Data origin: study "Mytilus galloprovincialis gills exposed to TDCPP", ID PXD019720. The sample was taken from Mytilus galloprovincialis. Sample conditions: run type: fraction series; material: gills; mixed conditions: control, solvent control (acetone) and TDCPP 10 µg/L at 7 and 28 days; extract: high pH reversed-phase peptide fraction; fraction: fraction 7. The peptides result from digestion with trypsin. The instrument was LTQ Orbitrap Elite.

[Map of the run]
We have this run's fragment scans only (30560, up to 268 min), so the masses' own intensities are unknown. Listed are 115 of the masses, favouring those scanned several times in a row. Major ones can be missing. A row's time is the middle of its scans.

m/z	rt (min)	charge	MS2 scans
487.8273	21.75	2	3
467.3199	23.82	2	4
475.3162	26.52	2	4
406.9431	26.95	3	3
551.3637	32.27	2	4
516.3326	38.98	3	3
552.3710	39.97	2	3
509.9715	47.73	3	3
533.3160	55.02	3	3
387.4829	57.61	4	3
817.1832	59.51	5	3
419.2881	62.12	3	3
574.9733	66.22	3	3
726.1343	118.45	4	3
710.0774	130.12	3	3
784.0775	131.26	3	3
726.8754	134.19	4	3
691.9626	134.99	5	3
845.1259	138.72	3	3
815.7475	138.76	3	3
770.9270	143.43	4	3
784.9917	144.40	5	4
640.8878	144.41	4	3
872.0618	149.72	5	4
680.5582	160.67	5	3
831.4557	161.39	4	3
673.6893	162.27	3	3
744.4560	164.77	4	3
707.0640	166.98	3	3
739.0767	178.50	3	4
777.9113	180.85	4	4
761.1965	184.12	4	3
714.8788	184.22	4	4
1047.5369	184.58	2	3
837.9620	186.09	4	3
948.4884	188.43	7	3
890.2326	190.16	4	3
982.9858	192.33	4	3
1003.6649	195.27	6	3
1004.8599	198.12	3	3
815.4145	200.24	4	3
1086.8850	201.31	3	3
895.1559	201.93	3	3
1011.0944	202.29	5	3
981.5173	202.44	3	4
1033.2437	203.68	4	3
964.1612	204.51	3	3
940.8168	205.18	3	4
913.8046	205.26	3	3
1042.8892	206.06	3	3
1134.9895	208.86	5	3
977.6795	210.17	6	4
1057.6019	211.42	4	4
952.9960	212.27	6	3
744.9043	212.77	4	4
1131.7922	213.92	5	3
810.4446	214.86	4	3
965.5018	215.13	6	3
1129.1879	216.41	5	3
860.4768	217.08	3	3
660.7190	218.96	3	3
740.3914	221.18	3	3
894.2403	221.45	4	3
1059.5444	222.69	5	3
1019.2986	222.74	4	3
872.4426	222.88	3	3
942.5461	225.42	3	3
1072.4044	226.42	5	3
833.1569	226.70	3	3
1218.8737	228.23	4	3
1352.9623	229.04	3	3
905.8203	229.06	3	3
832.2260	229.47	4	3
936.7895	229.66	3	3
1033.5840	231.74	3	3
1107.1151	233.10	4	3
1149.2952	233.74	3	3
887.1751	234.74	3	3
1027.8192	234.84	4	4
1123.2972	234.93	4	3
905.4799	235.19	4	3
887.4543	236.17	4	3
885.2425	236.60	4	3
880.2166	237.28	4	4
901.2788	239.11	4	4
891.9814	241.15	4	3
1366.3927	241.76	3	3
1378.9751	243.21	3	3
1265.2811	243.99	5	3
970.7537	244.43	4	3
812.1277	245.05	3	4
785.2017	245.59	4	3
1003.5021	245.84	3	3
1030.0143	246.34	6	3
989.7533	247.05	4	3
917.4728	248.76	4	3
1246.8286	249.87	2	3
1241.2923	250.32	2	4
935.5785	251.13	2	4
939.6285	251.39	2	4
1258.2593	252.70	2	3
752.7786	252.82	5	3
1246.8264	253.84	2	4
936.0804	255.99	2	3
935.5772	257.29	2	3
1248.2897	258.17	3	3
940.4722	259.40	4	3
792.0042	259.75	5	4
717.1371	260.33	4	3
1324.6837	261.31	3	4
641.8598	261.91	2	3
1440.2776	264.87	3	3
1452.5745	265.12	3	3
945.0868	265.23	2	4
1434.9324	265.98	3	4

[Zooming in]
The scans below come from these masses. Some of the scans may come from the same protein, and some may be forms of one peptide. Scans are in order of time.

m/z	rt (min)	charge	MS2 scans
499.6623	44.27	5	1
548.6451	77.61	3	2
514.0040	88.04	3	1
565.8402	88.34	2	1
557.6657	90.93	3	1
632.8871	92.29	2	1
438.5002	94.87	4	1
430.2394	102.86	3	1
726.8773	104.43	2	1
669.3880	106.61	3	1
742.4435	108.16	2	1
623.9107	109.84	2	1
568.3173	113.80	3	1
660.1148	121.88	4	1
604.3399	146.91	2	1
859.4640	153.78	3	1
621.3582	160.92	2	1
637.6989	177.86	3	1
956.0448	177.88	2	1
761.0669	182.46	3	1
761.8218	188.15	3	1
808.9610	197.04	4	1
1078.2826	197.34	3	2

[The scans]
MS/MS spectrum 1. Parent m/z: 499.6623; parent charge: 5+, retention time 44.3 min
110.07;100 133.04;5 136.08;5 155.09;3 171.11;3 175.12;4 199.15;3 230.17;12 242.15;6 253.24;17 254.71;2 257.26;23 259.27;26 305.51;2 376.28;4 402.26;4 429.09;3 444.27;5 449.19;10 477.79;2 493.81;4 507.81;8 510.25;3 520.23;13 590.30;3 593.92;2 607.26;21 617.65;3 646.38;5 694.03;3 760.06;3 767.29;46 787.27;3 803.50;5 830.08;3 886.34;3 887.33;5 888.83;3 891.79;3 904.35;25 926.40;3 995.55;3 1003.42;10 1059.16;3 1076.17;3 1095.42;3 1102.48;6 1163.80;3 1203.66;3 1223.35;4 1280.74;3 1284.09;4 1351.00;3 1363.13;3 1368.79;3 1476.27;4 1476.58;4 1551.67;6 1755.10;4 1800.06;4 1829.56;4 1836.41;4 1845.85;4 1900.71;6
Labelled peaks:
110.07  Imm-H
133.04  Imm-C(cam)
171.11  internal-AV
175.12  y1
199.15  internal-VV
230.17  tag ion
242.15  internal-AAV
402.26  b3²⁺
449.19  y4
507.81  b5²⁺
520.23  y5
590.30  internal-PNHAAV
607.26  y6
767.29  y7
803.50  b3
886.34  y8-H2O
887.33  y8-NH3
904.35  y8
1003.42  y9
1102.48  y10
Shortlist:
#1 (tmt)-TK(tmt)DPNHAAVVVHC(cam)SAGC(cam)GR 0.99
From: protein-tyrosine-phosphatase (MGAL_10B063198, A0A8B6H169)

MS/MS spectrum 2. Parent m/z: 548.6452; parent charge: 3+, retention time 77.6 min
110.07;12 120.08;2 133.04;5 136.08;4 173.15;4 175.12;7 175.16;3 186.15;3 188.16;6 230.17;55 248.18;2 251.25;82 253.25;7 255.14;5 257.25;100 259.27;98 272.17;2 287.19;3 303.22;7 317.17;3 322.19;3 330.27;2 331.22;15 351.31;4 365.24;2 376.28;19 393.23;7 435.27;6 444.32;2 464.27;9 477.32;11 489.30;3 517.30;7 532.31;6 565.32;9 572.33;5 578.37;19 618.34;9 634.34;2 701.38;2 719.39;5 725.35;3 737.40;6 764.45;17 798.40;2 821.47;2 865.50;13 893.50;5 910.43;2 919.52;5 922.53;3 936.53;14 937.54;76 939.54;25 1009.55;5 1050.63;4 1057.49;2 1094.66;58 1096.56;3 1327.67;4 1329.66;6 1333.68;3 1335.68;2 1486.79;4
Labelled peaks:
120.08  Imm-F
133.04  Imm-C(cam)
230.17  tag ion
376.28  y1
618.34  y3-NH3
910.43  y5
1009.55  b4
1057.49  y6
Shortlist:
#1 (tmt)-K(tmt)FC(cam)DQMK(tmt) 0.80
From: Kinesin-like protein 6 (MGAL_10B076304, A0A8B6FW02), if the peptide is right

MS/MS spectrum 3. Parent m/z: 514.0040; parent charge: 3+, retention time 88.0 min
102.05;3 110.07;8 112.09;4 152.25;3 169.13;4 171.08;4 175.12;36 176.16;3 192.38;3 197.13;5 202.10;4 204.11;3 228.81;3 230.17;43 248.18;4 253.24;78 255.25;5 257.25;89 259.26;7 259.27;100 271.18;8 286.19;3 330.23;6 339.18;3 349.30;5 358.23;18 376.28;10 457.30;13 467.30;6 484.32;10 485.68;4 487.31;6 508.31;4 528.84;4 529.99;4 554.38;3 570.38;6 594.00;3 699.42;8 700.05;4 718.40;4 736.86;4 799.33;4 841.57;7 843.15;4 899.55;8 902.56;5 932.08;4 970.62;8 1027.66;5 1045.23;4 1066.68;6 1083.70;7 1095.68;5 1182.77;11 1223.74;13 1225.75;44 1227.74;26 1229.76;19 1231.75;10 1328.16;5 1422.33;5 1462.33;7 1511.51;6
Labelled peaks:
102.05  Imm-E
112.09  Imm-R-NH3
175.12  y1
230.17  tag ion
271.18  y2-NH3
330.23  a1
358.23  b1
457.30  b2
467.30  y4-NH3
484.32  y4
528.84  b5²⁺
554.38  internal-K(tmt)PV
570.38  b3
699.42  b4
841.57  y5
970.62  y6
1066.68  y7-NH3
1083.70  y7
1182.77  y8
Shortlist:
#1 (tmt)-QVIEK(tmt)PVIR 0.99
From: Uncharacterized protein (MGAL_10B019303, A0A8B6C9C6)

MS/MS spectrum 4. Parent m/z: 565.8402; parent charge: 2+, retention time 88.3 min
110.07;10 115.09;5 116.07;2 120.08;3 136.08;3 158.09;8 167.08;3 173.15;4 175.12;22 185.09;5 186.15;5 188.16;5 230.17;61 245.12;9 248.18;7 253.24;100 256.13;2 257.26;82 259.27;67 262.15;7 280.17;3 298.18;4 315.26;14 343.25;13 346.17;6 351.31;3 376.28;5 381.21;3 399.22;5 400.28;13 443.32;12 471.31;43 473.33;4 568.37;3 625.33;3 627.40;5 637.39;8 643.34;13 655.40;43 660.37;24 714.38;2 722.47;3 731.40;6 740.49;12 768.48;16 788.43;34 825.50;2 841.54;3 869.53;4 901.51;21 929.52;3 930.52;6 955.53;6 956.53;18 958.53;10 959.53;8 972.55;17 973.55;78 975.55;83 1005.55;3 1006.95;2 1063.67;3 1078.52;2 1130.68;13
Labelled peaks:
158.09  y1-NH3
175.12  y1
230.17  tag ion
245.12  y2-NH3
256.13  internal-APS
262.15  y2
280.17  internal-PSL-H2O
298.18  internal-PSL
315.26  a1
343.25  b1
346.17  y3-NH3
399.22  internal-PSLT
400.28  b2
443.32  a3
471.31  b3
568.37  b4
627.40  a5
637.39  b5-H2O
643.34  y6-NH3
655.40  b5
660.37  y6
714.38  y7-NH3
731.40  y7
740.49  a6
768.48  b6
788.43  y8
841.54  a7
869.53  b7
1130.68  parent
Shortlist:
#1 (tmt)-LGAPSLTSR 0.99
From: Serine hydroxymethyltransferase (MGAL_10B048734, A0A8B6GKD8)

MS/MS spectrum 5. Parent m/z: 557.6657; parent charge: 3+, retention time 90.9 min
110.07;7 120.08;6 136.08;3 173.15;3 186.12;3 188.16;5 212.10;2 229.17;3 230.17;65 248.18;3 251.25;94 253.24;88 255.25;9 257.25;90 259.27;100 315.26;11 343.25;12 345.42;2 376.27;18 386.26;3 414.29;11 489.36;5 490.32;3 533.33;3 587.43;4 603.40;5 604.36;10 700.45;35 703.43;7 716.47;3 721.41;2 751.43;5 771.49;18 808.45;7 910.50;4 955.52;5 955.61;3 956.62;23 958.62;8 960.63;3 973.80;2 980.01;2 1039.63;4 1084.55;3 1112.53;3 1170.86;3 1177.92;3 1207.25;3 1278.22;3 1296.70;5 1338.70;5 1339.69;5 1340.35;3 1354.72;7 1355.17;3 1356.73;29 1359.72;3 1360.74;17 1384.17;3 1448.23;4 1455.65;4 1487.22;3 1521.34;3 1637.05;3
Labelled peaks:
120.08  Imm-F
230.17  tag ion
376.27  y1
490.32  y2
587.43  b1
604.36  y3
716.47  b2
751.43  y4
808.45  y5
955.52  y6
Shortlist:
#1 (tmt)-K(tmt)EFGFNNK(tmt) 0.90
From: Uncharacterized protein (MGAL_10B022556, A0A8B6GDC8)

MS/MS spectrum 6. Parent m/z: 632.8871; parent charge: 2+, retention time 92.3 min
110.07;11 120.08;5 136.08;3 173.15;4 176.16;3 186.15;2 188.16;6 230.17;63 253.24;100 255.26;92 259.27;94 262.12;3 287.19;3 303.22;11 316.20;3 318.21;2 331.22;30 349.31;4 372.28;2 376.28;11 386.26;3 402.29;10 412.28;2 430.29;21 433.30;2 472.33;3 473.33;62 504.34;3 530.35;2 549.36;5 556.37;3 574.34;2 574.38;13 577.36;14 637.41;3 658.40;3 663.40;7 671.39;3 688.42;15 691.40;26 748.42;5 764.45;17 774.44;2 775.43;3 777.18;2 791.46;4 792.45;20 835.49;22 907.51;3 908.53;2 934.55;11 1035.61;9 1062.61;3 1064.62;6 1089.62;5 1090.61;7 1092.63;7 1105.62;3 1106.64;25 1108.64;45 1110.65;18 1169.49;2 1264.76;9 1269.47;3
Labelled peaks:
120.08  Imm-F
230.17  tag ion
303.22  a1
331.22  b1
376.28  y1
402.29  a2
412.28  b2-H2O
430.29  b2
473.33  y2
549.36  a3
556.37  y3-H2O
574.38  y3
577.36  b3
663.40  a4
671.39  y4-NH3
688.42  y4
691.40  b4
764.45  a5
774.44  b5-H2O
792.45  b5
835.49  y5
934.55  y6
Shortlist:
#1 (tmt)-TVFNTPK(tmt) 0.99
From: Uncharacterized protein (MGAL_10B022556, A0A8B6GDC8)

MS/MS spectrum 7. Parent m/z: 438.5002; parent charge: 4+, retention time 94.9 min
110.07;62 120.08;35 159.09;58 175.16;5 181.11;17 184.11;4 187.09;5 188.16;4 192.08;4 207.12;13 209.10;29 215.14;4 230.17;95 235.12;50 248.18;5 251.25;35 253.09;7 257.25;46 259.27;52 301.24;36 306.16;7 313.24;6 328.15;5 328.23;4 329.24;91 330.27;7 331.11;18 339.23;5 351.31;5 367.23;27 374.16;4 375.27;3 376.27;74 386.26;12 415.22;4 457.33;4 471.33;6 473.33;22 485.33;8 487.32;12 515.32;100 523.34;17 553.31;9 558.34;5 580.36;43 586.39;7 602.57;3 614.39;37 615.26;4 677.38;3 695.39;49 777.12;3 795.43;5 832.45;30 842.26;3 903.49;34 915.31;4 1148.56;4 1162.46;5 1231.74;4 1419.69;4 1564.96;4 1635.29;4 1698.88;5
Labelled peaks:
110.07  Imm-H
120.08  Imm-F
159.09  Imm-W
181.11  internal-HA-CO
207.12  internal-PH-CO
209.10  internal-HA
230.17  tag ion
235.12  internal-PH
253.09  internal-HD
301.24  a1
306.16  internal-PHA
329.24  b1
376.27  y1
487.32  a2
515.32  b2
523.34  y2
580.36  y3
586.39  a3
614.39  b3
615.26  internal-PHAHDG
677.38  y4-H2O
695.39  y4
832.45  y5
903.49  y6
Shortlist:
#1 (tmt)-VWVPHAHDGFK(tmt) 0.99
From: Myosin VI (MGAL_10B023042, A0A8B6H0Z6)

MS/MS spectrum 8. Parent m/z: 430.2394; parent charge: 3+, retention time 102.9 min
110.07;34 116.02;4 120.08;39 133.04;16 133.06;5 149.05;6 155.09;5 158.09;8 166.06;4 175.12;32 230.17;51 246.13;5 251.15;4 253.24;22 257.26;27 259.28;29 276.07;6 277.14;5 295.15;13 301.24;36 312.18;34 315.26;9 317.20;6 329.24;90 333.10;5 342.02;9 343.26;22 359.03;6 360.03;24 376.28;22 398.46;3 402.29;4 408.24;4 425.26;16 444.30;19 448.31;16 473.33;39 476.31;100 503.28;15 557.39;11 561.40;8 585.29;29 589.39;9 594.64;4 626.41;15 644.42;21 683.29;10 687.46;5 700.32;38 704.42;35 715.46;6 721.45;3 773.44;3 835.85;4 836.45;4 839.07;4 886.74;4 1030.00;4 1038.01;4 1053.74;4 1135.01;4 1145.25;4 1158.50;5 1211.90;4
Labelled peaks:
110.07  Imm-H
120.08  Imm-F
133.04  Imm-C(cam)
158.09  y1-NH3
175.12  y1
230.17  tag ion
251.15  internal-LH
276.07  internal-DC(cam)
295.15  y2-NH3
301.24  a1
312.18  y2
329.24  b1
408.24  y3-NH3
425.26  y3
448.31  a2
476.31  b2
561.40  a3
585.29  y4
589.39  b3
683.29  y5-NH3
700.32  y5
704.42  b4
Shortlist:
#1 (tmt)-VFIDC(cam)LHR 0.99
From: Phospholipase A2 (MGAL_10B045929, A0A8B6EZL4)

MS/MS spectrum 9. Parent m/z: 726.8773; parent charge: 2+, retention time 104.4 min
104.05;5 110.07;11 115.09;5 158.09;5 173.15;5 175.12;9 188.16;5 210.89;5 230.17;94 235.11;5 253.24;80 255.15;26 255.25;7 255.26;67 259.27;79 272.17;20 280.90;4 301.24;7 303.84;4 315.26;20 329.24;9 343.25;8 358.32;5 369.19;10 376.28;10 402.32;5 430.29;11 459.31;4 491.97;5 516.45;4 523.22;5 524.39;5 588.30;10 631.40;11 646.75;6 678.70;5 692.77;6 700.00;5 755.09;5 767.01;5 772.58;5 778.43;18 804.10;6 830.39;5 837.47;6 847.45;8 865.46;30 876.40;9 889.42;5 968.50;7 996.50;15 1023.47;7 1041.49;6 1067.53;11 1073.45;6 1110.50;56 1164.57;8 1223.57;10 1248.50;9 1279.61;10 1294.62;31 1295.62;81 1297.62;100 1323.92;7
Labelled peaks:
104.05  Imm-M
158.09  y1-NH3
175.12  y1
230.17  tag ion
255.15  y2-NH3
272.17  y2
315.26  a1
343.25  b1
369.19  y3-NH3
430.29  b2
588.30  y5
778.43  b5
837.47  a6
847.45  b6-H2O
865.46  b6
876.40  y8
968.50  a7
996.50  b7
1023.47  y9
1067.53  b8
1110.50  y10
1164.57  b9-NH3
Shortlist:
#1 (tmt)-ISFSNSMANPR 0.99
From: Uncharacterized protein (MGAL_10B047309, A0A8B6F7G1)

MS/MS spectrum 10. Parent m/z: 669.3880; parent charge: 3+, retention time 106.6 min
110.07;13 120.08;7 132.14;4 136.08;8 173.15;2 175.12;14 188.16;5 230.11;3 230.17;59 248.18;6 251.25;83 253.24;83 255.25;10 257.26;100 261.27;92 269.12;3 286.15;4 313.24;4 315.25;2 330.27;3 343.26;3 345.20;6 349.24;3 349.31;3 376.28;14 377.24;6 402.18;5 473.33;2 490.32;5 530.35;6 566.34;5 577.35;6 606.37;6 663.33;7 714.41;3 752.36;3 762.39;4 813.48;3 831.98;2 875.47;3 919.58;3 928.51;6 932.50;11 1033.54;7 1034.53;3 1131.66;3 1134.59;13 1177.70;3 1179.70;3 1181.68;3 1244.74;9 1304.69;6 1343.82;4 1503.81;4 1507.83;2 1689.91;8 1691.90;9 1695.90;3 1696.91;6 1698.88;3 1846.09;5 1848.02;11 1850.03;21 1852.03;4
Labelled peaks:
175.12  y1
230.17  tag ion
286.15  y2-NH3
345.20  b1
566.34  b7²⁺
663.33  y5
762.39  y6
875.47  y7
932.50  y8
1033.54  y9
1131.66  b7
1134.59  y10
1244.74  b8
1304.69  y12
1343.82  b9
Shortlist:
#1 (tmt)-DK(tmt)GITTGLVTQMQR 0.90
From: FHA domain-containing protein (MGAL_10B009428, A0A8B6FS94)

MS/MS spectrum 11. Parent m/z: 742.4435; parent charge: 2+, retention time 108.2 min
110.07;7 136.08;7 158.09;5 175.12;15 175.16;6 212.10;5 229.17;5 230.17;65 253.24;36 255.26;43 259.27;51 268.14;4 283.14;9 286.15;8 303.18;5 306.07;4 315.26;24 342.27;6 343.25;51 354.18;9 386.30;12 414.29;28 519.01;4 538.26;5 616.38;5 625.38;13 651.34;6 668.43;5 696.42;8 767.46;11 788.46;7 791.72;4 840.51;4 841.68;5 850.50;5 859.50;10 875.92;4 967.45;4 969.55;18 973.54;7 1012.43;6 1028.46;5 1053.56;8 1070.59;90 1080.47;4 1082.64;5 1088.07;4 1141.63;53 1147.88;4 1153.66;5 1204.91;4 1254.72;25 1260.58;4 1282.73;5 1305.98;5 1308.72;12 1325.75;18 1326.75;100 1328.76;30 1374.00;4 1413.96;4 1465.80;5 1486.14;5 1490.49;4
Labelled peaks:
158.09  y1-NH3
175.12  y1
212.10  internal-PN
230.17  tag ion
283.14  internal-APN
286.15  y2-NH3
303.18  y2
315.26  a1
343.25  b1
354.18  internal-APNA
386.30  a2
414.29  b2
616.38  y5
625.38  b4
668.43  a5
696.42  b5
767.46  b6
788.46  y7
850.50  b7-H2O
859.50  y8
969.55  b8
973.54  y9
1053.56  y10-NH3
1070.59  y10
1082.64  b9
1141.63  y11
Shortlist:
#1 (tmt)-LAPNAATTLVQR 0.99
From: Centrosomal protein CEP41 (MGAL_10B063137, A0A8B6BVY8)

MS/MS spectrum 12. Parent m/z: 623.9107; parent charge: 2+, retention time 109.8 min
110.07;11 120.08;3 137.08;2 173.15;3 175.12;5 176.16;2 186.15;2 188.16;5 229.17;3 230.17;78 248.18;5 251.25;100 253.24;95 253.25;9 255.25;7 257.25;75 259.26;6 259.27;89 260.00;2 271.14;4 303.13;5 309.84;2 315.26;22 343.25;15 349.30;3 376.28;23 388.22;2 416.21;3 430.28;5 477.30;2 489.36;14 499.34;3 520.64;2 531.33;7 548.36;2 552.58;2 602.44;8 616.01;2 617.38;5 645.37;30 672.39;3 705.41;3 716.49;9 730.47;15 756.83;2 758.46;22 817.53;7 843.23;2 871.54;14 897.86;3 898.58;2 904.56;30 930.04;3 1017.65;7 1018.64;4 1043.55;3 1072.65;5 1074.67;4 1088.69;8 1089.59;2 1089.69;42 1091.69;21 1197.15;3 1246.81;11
Labelled peaks:
230.17  tag ion
303.13  internal-STN
315.26  a1
343.25  b1
376.28  y1
416.21  internal-STNI
430.28  b2
489.36  y2
531.33  b3
602.44  y3
617.38  a4
645.37  b4
716.49  y4
730.47  a5
758.46  b5
817.53  y5
871.54  b6
904.56  y6
1246.81  parent
Shortlist:
#1 (tmt)-ISTNIIK(tmt) 0.95
From: Kinesin-like protein 6 (MGAL_10B076304, A0A8B6FW02)

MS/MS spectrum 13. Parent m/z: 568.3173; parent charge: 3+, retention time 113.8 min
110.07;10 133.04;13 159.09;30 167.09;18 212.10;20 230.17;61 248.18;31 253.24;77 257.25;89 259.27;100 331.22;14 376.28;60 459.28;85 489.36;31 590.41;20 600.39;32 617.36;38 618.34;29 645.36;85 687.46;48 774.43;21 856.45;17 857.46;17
Labelled peaks:
133.04  Imm-C(cam)
159.09  Imm-W
212.10  internal-PN
230.17  tag ion
331.22  b1
376.28  y1
459.28  b2
489.36  y2
590.41  y3
617.36  a3
645.36  b3
687.46  y4
856.45  b5
Shortlist:
#1 (tmt)-TQWPNC(cam)PTIK(tmt) 0.99
From: Cathepsin B-like cysteine proteinase (MGAL_10B076451, A0A8B6DHE3)

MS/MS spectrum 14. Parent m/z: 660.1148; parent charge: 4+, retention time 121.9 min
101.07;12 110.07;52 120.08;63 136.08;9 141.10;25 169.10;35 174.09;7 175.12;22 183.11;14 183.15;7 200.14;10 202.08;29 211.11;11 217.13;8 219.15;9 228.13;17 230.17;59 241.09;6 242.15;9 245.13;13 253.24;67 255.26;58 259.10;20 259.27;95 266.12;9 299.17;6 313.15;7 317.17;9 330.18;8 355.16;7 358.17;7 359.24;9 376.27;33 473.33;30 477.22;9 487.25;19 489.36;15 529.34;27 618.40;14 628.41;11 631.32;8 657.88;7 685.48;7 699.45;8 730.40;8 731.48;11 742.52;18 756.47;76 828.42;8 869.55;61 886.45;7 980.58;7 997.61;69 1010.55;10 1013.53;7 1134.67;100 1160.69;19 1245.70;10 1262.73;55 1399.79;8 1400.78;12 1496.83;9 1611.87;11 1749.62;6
Labelled peaks:
101.07  Imm-Q
110.07  Imm-H
120.08  Imm-F
141.10  internal-PA-CO
169.10  internal-PA
174.09  internal-NS-CO
175.12  y1
200.14  a2
202.08  internal-NS
211.11  b2-NH3
217.13  internal-FP-CO
228.13  b2
241.09  internal-NSG-H2O
242.15  internal-LQ
245.13  internal-FP
259.10  internal-NSG
266.12  internal-HQ
299.17  internal-LQG
355.16  b4-NH3
358.17  internal-NSGV
359.24  y3
529.34  y5
628.41  y6
699.45  y7
756.47  y8
869.55  y9
980.58  y10-NH3
997.61  y10
1010.55  y20²⁺
1134.67  y11
1245.70  y12-NH3
1262.73  y12
1399.79  y13
1400.78  y13+i
1496.83  y14
Shortlist:
#1 INSGVFPALQGGPHQHQIGAVAVALR 0.99
From: Serine hydroxymethyltransferase (MGAL_10B048734, A0A8B6GKD8)

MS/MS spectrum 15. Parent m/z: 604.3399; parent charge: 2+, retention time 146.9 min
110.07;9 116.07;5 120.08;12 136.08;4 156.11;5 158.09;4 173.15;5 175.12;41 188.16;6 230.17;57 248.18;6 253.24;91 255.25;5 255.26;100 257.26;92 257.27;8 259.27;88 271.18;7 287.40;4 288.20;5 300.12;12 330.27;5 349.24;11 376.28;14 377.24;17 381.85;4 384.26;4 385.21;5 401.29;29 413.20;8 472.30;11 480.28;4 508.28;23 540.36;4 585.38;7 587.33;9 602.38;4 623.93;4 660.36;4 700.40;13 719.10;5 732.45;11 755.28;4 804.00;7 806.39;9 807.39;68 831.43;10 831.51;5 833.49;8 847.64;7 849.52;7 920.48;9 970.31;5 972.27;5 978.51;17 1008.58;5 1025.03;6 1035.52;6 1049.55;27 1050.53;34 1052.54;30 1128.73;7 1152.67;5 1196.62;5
Labelled peaks:
120.08  Imm-F
158.09  y1-NH3
175.12  y1
230.17  tag ion
271.18  y2-NH3
288.20  y2
300.12  internal-PSD
349.24  a1
377.24  b1
384.26  y3-NH3
401.29  y3
413.20  internal-PSDL
480.28  a2
508.28  b2
700.40  y6
807.39  b5
831.43  y7
920.48  b6
Shortlist:
#1 (tmt)-FMPSDLIR 0.75
From: Myosin VI (MGAL_10B023042, A0A8B6H0Z6), if the peptide is right

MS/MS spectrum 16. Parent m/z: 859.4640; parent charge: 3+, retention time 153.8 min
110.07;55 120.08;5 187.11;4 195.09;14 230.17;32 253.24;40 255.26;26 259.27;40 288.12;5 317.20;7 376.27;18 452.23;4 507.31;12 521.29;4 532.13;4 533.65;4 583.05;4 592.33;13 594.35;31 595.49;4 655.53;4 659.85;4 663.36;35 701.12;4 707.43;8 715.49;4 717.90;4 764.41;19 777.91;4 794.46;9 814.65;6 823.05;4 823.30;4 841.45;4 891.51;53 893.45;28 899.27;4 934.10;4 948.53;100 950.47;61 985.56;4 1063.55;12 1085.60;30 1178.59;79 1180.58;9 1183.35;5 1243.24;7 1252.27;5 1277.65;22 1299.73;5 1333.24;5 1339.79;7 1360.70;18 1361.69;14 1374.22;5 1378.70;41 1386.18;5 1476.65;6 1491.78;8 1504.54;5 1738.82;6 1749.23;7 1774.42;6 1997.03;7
Labelled peaks:
110.07  Imm-H
120.08  Imm-F
195.09  internal-HG
230.17  tag ion
288.12  internal-TEG
317.20  b1
376.27  y1
507.31  y2
521.29  b3
592.33  b4
594.35  y3
663.36  b5
707.43  y4
764.41  b6
794.46  y5
891.51  y6
893.45  b7
948.53  y7
950.47  b8
1063.55  b9
1085.60  y8
1178.59  b10
1277.65  b11
1299.73  y10
1360.70  b12-H2O
1378.70  b12
1491.78  b13
Shortlist:
#1 (tmt)-SFGAATEGIDVTIHGPSISMK(tmt) 0.99
From: Kinesin-like protein 6 (MGAL_10B076304, A0A8B6FW02)

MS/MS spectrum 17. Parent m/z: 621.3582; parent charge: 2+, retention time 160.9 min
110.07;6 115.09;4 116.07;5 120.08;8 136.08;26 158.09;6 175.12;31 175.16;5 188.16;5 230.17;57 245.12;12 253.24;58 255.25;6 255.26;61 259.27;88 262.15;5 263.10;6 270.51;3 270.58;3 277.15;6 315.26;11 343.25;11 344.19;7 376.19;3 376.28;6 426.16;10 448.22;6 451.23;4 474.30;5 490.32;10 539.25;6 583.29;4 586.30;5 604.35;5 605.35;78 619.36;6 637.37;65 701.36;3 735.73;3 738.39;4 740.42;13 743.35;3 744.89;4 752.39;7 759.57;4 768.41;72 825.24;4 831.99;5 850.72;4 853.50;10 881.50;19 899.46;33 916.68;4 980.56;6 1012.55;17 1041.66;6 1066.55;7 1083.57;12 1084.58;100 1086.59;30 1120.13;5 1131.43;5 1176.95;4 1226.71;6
Labelled peaks:
120.08  Imm-F
136.08  Imm-Y
158.09  y1-NH3
175.12  y1
230.17  tag ion
245.12  y2-NH3
262.15  y2
263.10  internal-FD
277.15  internal-YI
315.26  a1
343.25  b1
344.19  y3-NH3
426.16  internal-FDY
474.30  y4
490.32  b2
539.25  internal-FDYI
605.35  b3
637.37  y5
740.42  a4
752.39  y6
768.41  b4
853.50  a5
881.50  b5
899.46  y7
980.56  b6
Shortlist:
#1 (tmt)-LFDYIVSR 0.99
From: Myosin VI (MGAL_10B023042, A0A8B6H0Z6)

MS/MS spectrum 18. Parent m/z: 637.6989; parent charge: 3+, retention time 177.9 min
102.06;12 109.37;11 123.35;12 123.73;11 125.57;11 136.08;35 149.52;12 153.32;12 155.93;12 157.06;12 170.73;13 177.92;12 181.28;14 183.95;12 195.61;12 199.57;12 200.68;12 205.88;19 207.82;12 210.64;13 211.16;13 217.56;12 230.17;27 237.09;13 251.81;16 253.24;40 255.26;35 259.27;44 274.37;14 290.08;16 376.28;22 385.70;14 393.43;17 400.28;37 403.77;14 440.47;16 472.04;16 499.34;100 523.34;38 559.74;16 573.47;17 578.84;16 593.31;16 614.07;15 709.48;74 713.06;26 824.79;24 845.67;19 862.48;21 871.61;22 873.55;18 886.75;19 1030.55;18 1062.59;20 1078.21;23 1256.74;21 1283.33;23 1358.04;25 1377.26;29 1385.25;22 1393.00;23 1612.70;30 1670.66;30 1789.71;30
Labelled peaks:
102.06  Imm-E
136.08  Imm-Y
230.17  tag ion
376.28  y1
400.28  b2
499.34  b3
523.34  y2
709.48  b5
862.48  y5-NH3
Shortlist:
#1 (tmt)-GIVPLYC(cam)ENIFK(tmt) 0.90
From: Kinesin-like protein 6 (MGAL_10B076304, A0A8B6FW02)

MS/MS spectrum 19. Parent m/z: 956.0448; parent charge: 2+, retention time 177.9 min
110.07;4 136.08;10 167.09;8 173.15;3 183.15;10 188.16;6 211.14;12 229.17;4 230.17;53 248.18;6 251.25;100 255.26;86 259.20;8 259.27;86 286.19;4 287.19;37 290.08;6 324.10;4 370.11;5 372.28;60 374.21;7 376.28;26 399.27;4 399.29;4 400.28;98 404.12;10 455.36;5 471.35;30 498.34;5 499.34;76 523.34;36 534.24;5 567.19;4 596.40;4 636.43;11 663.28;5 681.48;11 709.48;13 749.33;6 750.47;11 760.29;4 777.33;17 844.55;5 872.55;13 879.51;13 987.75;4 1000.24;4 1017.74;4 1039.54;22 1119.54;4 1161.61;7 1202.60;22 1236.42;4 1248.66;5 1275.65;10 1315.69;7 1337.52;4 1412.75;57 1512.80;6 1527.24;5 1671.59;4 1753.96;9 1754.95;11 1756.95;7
Same neutral mass as scan 18, in a different charge state and at about the same time. The peaks in common include that scan's b2, b3, b5, y1 and y2.
Labelled peaks:
136.08  Imm-Y
183.15  internal-PL-CO
211.14  internal-PL
230.17  tag ion
259.20  a1
287.19  b1
290.08  internal-C(cam)E
324.10  internal-YC(cam)
372.28  a2
374.21  internal-PLY
376.28  y1
400.28  b2
404.12  internal-C(cam)EN
471.35  a3
499.34  b3
523.34  y2
534.24  internal-PLYC(cam)
567.19  internal-YC(cam)EN
596.40  b4
636.43  y3
663.28  internal-PLYC(cam)E
681.48  a5
709.48  b5
750.47  y4
777.33  internal-PLYC(cam)EN
844.55  a6
872.55  b6
879.51  y5
1039.54  y6
1161.61  b8
1202.60  y7
1275.65  b9
1315.69  y8
1412.75  y9
Shortlist:
#1 (tmt)-GIVPLYC(cam)ENIFK(tmt) 0.99
From: Kinesin-like protein 6 (MGAL_10B076304, A0A8B6FW02)

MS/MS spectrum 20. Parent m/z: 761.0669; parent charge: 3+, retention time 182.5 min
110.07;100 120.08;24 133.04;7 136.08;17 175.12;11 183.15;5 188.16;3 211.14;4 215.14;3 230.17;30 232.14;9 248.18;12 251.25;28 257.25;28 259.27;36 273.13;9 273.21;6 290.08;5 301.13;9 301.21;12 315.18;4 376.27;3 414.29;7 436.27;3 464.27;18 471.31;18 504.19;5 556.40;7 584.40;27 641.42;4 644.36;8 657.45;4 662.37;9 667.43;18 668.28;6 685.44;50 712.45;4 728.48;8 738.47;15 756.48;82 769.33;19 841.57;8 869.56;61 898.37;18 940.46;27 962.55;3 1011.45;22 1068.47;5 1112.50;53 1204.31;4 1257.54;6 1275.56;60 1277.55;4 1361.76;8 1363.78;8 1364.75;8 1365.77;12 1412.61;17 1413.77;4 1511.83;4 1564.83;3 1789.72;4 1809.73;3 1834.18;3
Labelled peaks:
110.07  Imm-H
120.08  Imm-F
133.04  Imm-C(cam)
136.08  Imm-Y
175.12  y1
215.14  internal-LT
230.17  tag ion
232.14  y2
273.13  internal-HY-CO
273.21  a1
290.08  internal-C(cam)E
301.13  internal-HY
301.21  b1
414.29  b2
471.31  b3
504.19  y4-NH3
556.40  a4
584.40  b4
657.45  a5
667.43  b5-H2O
668.28  y5
685.44  b5
728.48  a6
738.47  b6-H2O
756.48  b6
769.33  y6
841.57  a7
869.56  b7
898.37  y7
1011.45  y8
1112.50  y9
1257.54  y10-H2O
1275.56  y10
1412.61  y11
Shortlist:
#1 (tmt)-AIGLTALHYTLETFC(cam)EGR 0.99
From: Uncharacterized protein (AM593_08280, A0A3L5TT80)

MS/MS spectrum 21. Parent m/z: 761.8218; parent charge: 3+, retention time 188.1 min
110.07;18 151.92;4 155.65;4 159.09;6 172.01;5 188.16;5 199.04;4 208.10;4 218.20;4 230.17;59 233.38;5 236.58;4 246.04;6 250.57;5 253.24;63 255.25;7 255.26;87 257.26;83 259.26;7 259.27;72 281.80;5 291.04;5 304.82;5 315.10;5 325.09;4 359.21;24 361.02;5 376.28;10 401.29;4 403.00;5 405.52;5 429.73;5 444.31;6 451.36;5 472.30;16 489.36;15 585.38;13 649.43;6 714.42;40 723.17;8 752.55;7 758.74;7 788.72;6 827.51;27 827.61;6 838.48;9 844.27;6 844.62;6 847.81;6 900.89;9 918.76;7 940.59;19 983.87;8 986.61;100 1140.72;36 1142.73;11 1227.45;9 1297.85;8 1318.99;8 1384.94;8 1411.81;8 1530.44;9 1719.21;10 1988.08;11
Labelled peaks:
230.17  tag ion
359.21  b1
376.28  y1
444.31  a2
472.30  b2
489.36  y2
585.38  b3
649.43  b7²⁺
714.42  b4
827.51  b5
940.59  b6
986.61  y7
1297.85  b7
Shortlist:
#1 (tmt)-ELLELLK(tmt)PGETILK(tmt) 0.99
From: CD2 antigen cytoplasmic tail-binding protein 2 (MGAL_10B016809, A0A8B6HNC4)

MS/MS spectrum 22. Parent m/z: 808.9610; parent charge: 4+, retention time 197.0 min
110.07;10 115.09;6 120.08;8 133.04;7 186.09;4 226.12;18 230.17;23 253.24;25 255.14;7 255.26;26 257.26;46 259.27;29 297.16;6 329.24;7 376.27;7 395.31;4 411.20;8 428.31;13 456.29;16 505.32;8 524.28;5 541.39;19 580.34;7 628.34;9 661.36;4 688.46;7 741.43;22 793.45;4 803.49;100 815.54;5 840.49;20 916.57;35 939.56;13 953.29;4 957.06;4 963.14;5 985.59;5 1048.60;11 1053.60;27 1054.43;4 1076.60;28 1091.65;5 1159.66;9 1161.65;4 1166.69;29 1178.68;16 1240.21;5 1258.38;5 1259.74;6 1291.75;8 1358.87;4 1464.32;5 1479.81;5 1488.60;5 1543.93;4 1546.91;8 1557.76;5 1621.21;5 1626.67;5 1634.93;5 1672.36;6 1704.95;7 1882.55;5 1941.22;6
Labelled peaks:
120.08  Imm-F
133.04  Imm-C(cam)
230.17  tag ion
297.16  internal-PQA
329.24  b1
376.27  y1
411.20  internal-PQAN
428.31  b2
505.32  y2
524.28  internal-PQANI
541.39  b3
688.46  b4
803.49  b5
916.57  b6
1048.60  a7
1076.60  b7
1091.65  y5
1161.65  y6-NH3
1178.68  y6
1291.75  y7
1546.91  y10
Shortlist:
#1 (tmt)-VVIFDLC(cam)PQANISAALLSNK(tmt)DEK(tmt) 0.99
From: AAA domain-containing protein (MGAL_10B041690, A0A8B6DIC5)

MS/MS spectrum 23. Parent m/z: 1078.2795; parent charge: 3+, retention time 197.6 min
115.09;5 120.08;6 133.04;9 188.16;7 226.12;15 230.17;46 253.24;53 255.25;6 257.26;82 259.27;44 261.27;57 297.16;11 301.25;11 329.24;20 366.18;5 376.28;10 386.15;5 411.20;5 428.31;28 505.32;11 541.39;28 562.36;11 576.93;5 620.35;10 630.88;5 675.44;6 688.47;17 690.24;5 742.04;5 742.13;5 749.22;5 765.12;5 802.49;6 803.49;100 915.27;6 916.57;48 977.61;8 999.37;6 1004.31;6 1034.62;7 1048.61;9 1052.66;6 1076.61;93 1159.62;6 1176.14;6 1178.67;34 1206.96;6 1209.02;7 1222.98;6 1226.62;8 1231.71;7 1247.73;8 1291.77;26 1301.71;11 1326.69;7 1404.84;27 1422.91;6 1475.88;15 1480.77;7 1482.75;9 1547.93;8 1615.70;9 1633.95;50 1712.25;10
The same neutral mass as scan 22, at another charge. Shared peaks include scan 22's b4, b5, b6, b7, y1, y2, y6 and y7.
Labelled peaks:
120.08  Imm-F
133.04  Imm-C(cam)
226.12  internal-PQ
230.17  tag ion
297.16  internal-PQA
301.25  a1
329.24  b1
376.28  y1
386.15  internal-C(cam)PQ
411.20  internal-PQAN
428.31  b2
505.32  y2
541.39  b3
620.35  y3
688.47  b4
803.49  b5
916.57  b6
977.61  y4
1048.61  a7
1076.61  b7
1178.67  y6
1291.77  y7
1301.71  b9
1404.84  y8
1475.88  y9
1633.95  y11
Shortlist:
#1 (tmt)-VVIFDLC(cam)PQANISAALLSNK(tmt)DEK(tmt) 0.99
From: AAA domain-containing protein (MGAL_10B041690, A0A8B6DIC5)

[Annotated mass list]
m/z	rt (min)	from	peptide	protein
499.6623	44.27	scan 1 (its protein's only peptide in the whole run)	(tmt)-TK(tmt)DPNHAAVVVHC(cam)SAGC(cam)GR	protein-tyrosine-phosphatase (A0A8B6H169) (rests on one peptide)
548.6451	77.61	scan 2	(tmt)-K(tmt)FC(cam)DQMK(tmt) (uncertain)	Kinesin-like protein 6 (A0A8B6FW02), if the peptide is right
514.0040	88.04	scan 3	(tmt)-QVIEK(tmt)PVIR	Uncharacterized protein (A0A8B6C9C6)
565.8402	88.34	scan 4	(tmt)-LGAPSLTSR	Serine hydroxymethyltransferase (A0A8B6GKD8)
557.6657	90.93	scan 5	(tmt)-K(tmt)EFGFNNK(tmt)	Uncharacterized protein (A0A8B6GDC8)
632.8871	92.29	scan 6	(tmt)-TVFNTPK(tmt)	Uncharacterized protein (A0A8B6GDC8)
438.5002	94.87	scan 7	(tmt)-VWVPHAHDGFK(tmt)	Myosin VI (A0A8B6H0Z6)
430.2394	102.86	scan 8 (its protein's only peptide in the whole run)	(tmt)-VFIDC(cam)LHR	Phospholipase A2 (A0A8B6EZL4) (rests on one peptide)
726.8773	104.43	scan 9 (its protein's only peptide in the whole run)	(tmt)-ISFSNSMANPR	Uncharacterized protein (A0A8B6F7G1) (rests on one peptide)
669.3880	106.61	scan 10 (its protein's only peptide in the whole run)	(tmt)-DK(tmt)GITTGLVTQMQR	FHA domain-containing protein (A0A8B6FS94) (rests on one peptide)
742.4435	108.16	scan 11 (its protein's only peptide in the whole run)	(tmt)-LAPNAATTLVQR	Centrosomal protein CEP41 (A0A8B6BVY8) (rests on one peptide)
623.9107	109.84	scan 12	(tmt)-ISTNIIK(tmt)	Kinesin-like protein 6 (A0A8B6FW02)
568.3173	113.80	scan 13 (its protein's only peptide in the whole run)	(tmt)-TQWPNC(cam)PTIK(tmt)	Cathepsin B-like cysteine proteinase (A0A8B6DHE3) (rests on one peptide)
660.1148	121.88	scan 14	INSGVFPALQGGPHQHQIGAVAVALR	Serine hydroxymethyltransferase (A0A8B6GKD8)
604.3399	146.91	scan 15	(tmt)-FMPSDLIR (uncertain)	Myosin VI (A0A8B6H0Z6), if the peptide is right
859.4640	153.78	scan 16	(tmt)-SFGAATEGIDVTIHGPSISMK(tmt)	Kinesin-like protein 6 (A0A8B6FW02)
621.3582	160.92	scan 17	(tmt)-LFDYIVSR	Myosin VI (A0A8B6H0Z6)
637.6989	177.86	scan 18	(tmt)-GIVPLYC(cam)ENIFK(tmt)	Kinesin-like protein 6 (A0A8B6FW02)
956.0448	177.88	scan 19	(tmt)-GIVPLYC(cam)ENIFK(tmt)	Kinesin-like protein 6 (A0A8B6FW02)
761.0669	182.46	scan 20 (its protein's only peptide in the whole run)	(tmt)-AIGLTALHYTLETFC(cam)EGR	Uncharacterized protein (A0A3L5TT80) (rests on one peptide)
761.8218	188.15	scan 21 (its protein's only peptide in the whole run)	(tmt)-ELLELLK(tmt)PGETILK(tmt)	CD2 antigen cytoplasmic tail-binding protein 2 (A0A8B6HNC4) (rests on one peptide)
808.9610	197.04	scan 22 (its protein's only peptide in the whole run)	(tmt)-VVIFDLC(cam)PQANISAALLSNK(tmt)DEK(tmt)	AAA domain-containing protein (A0A8B6DIC5) (rests on one peptide)
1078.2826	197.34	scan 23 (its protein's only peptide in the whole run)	(tmt)-VVIFDLC(cam)PQANISAALLSNK(tmt)DEK(tmt)	AAA domain-containing protein (A0A8B6DIC5) (rests on one peptide)

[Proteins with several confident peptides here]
- Scans 4 and 14: 2 peptides of Serine hydroxymethyltransferase (MGAL_10B048734, A0A8B6GKD8). These scans cover residues 295-320 and 406-414 of its 484 residues.
- Scans 5 and 6: 2 peptides of Uncharacterized protein (MGAL_10B022556, A0A8B6GDC8). These scans cover residues 40-46 and 69-76 of its 142 residues.
- Scans 7 and 17: 2 peptides of Myosin VI (MGAL_10B023042, A0A8B6H0Z6). These scans cover residues 7-17 and 433-440 of its 1258 residues. Scan 15 may belong here too.
- Scans 12, 16, 18 and 19: 3 peptides of Kinesin-like protein 6 (MGAL_10B076304, A0A8B6FW02). These scans cover residues 100-111, 462-482 and 905-911 of its 1037 residues. Scan 2 may belong here too.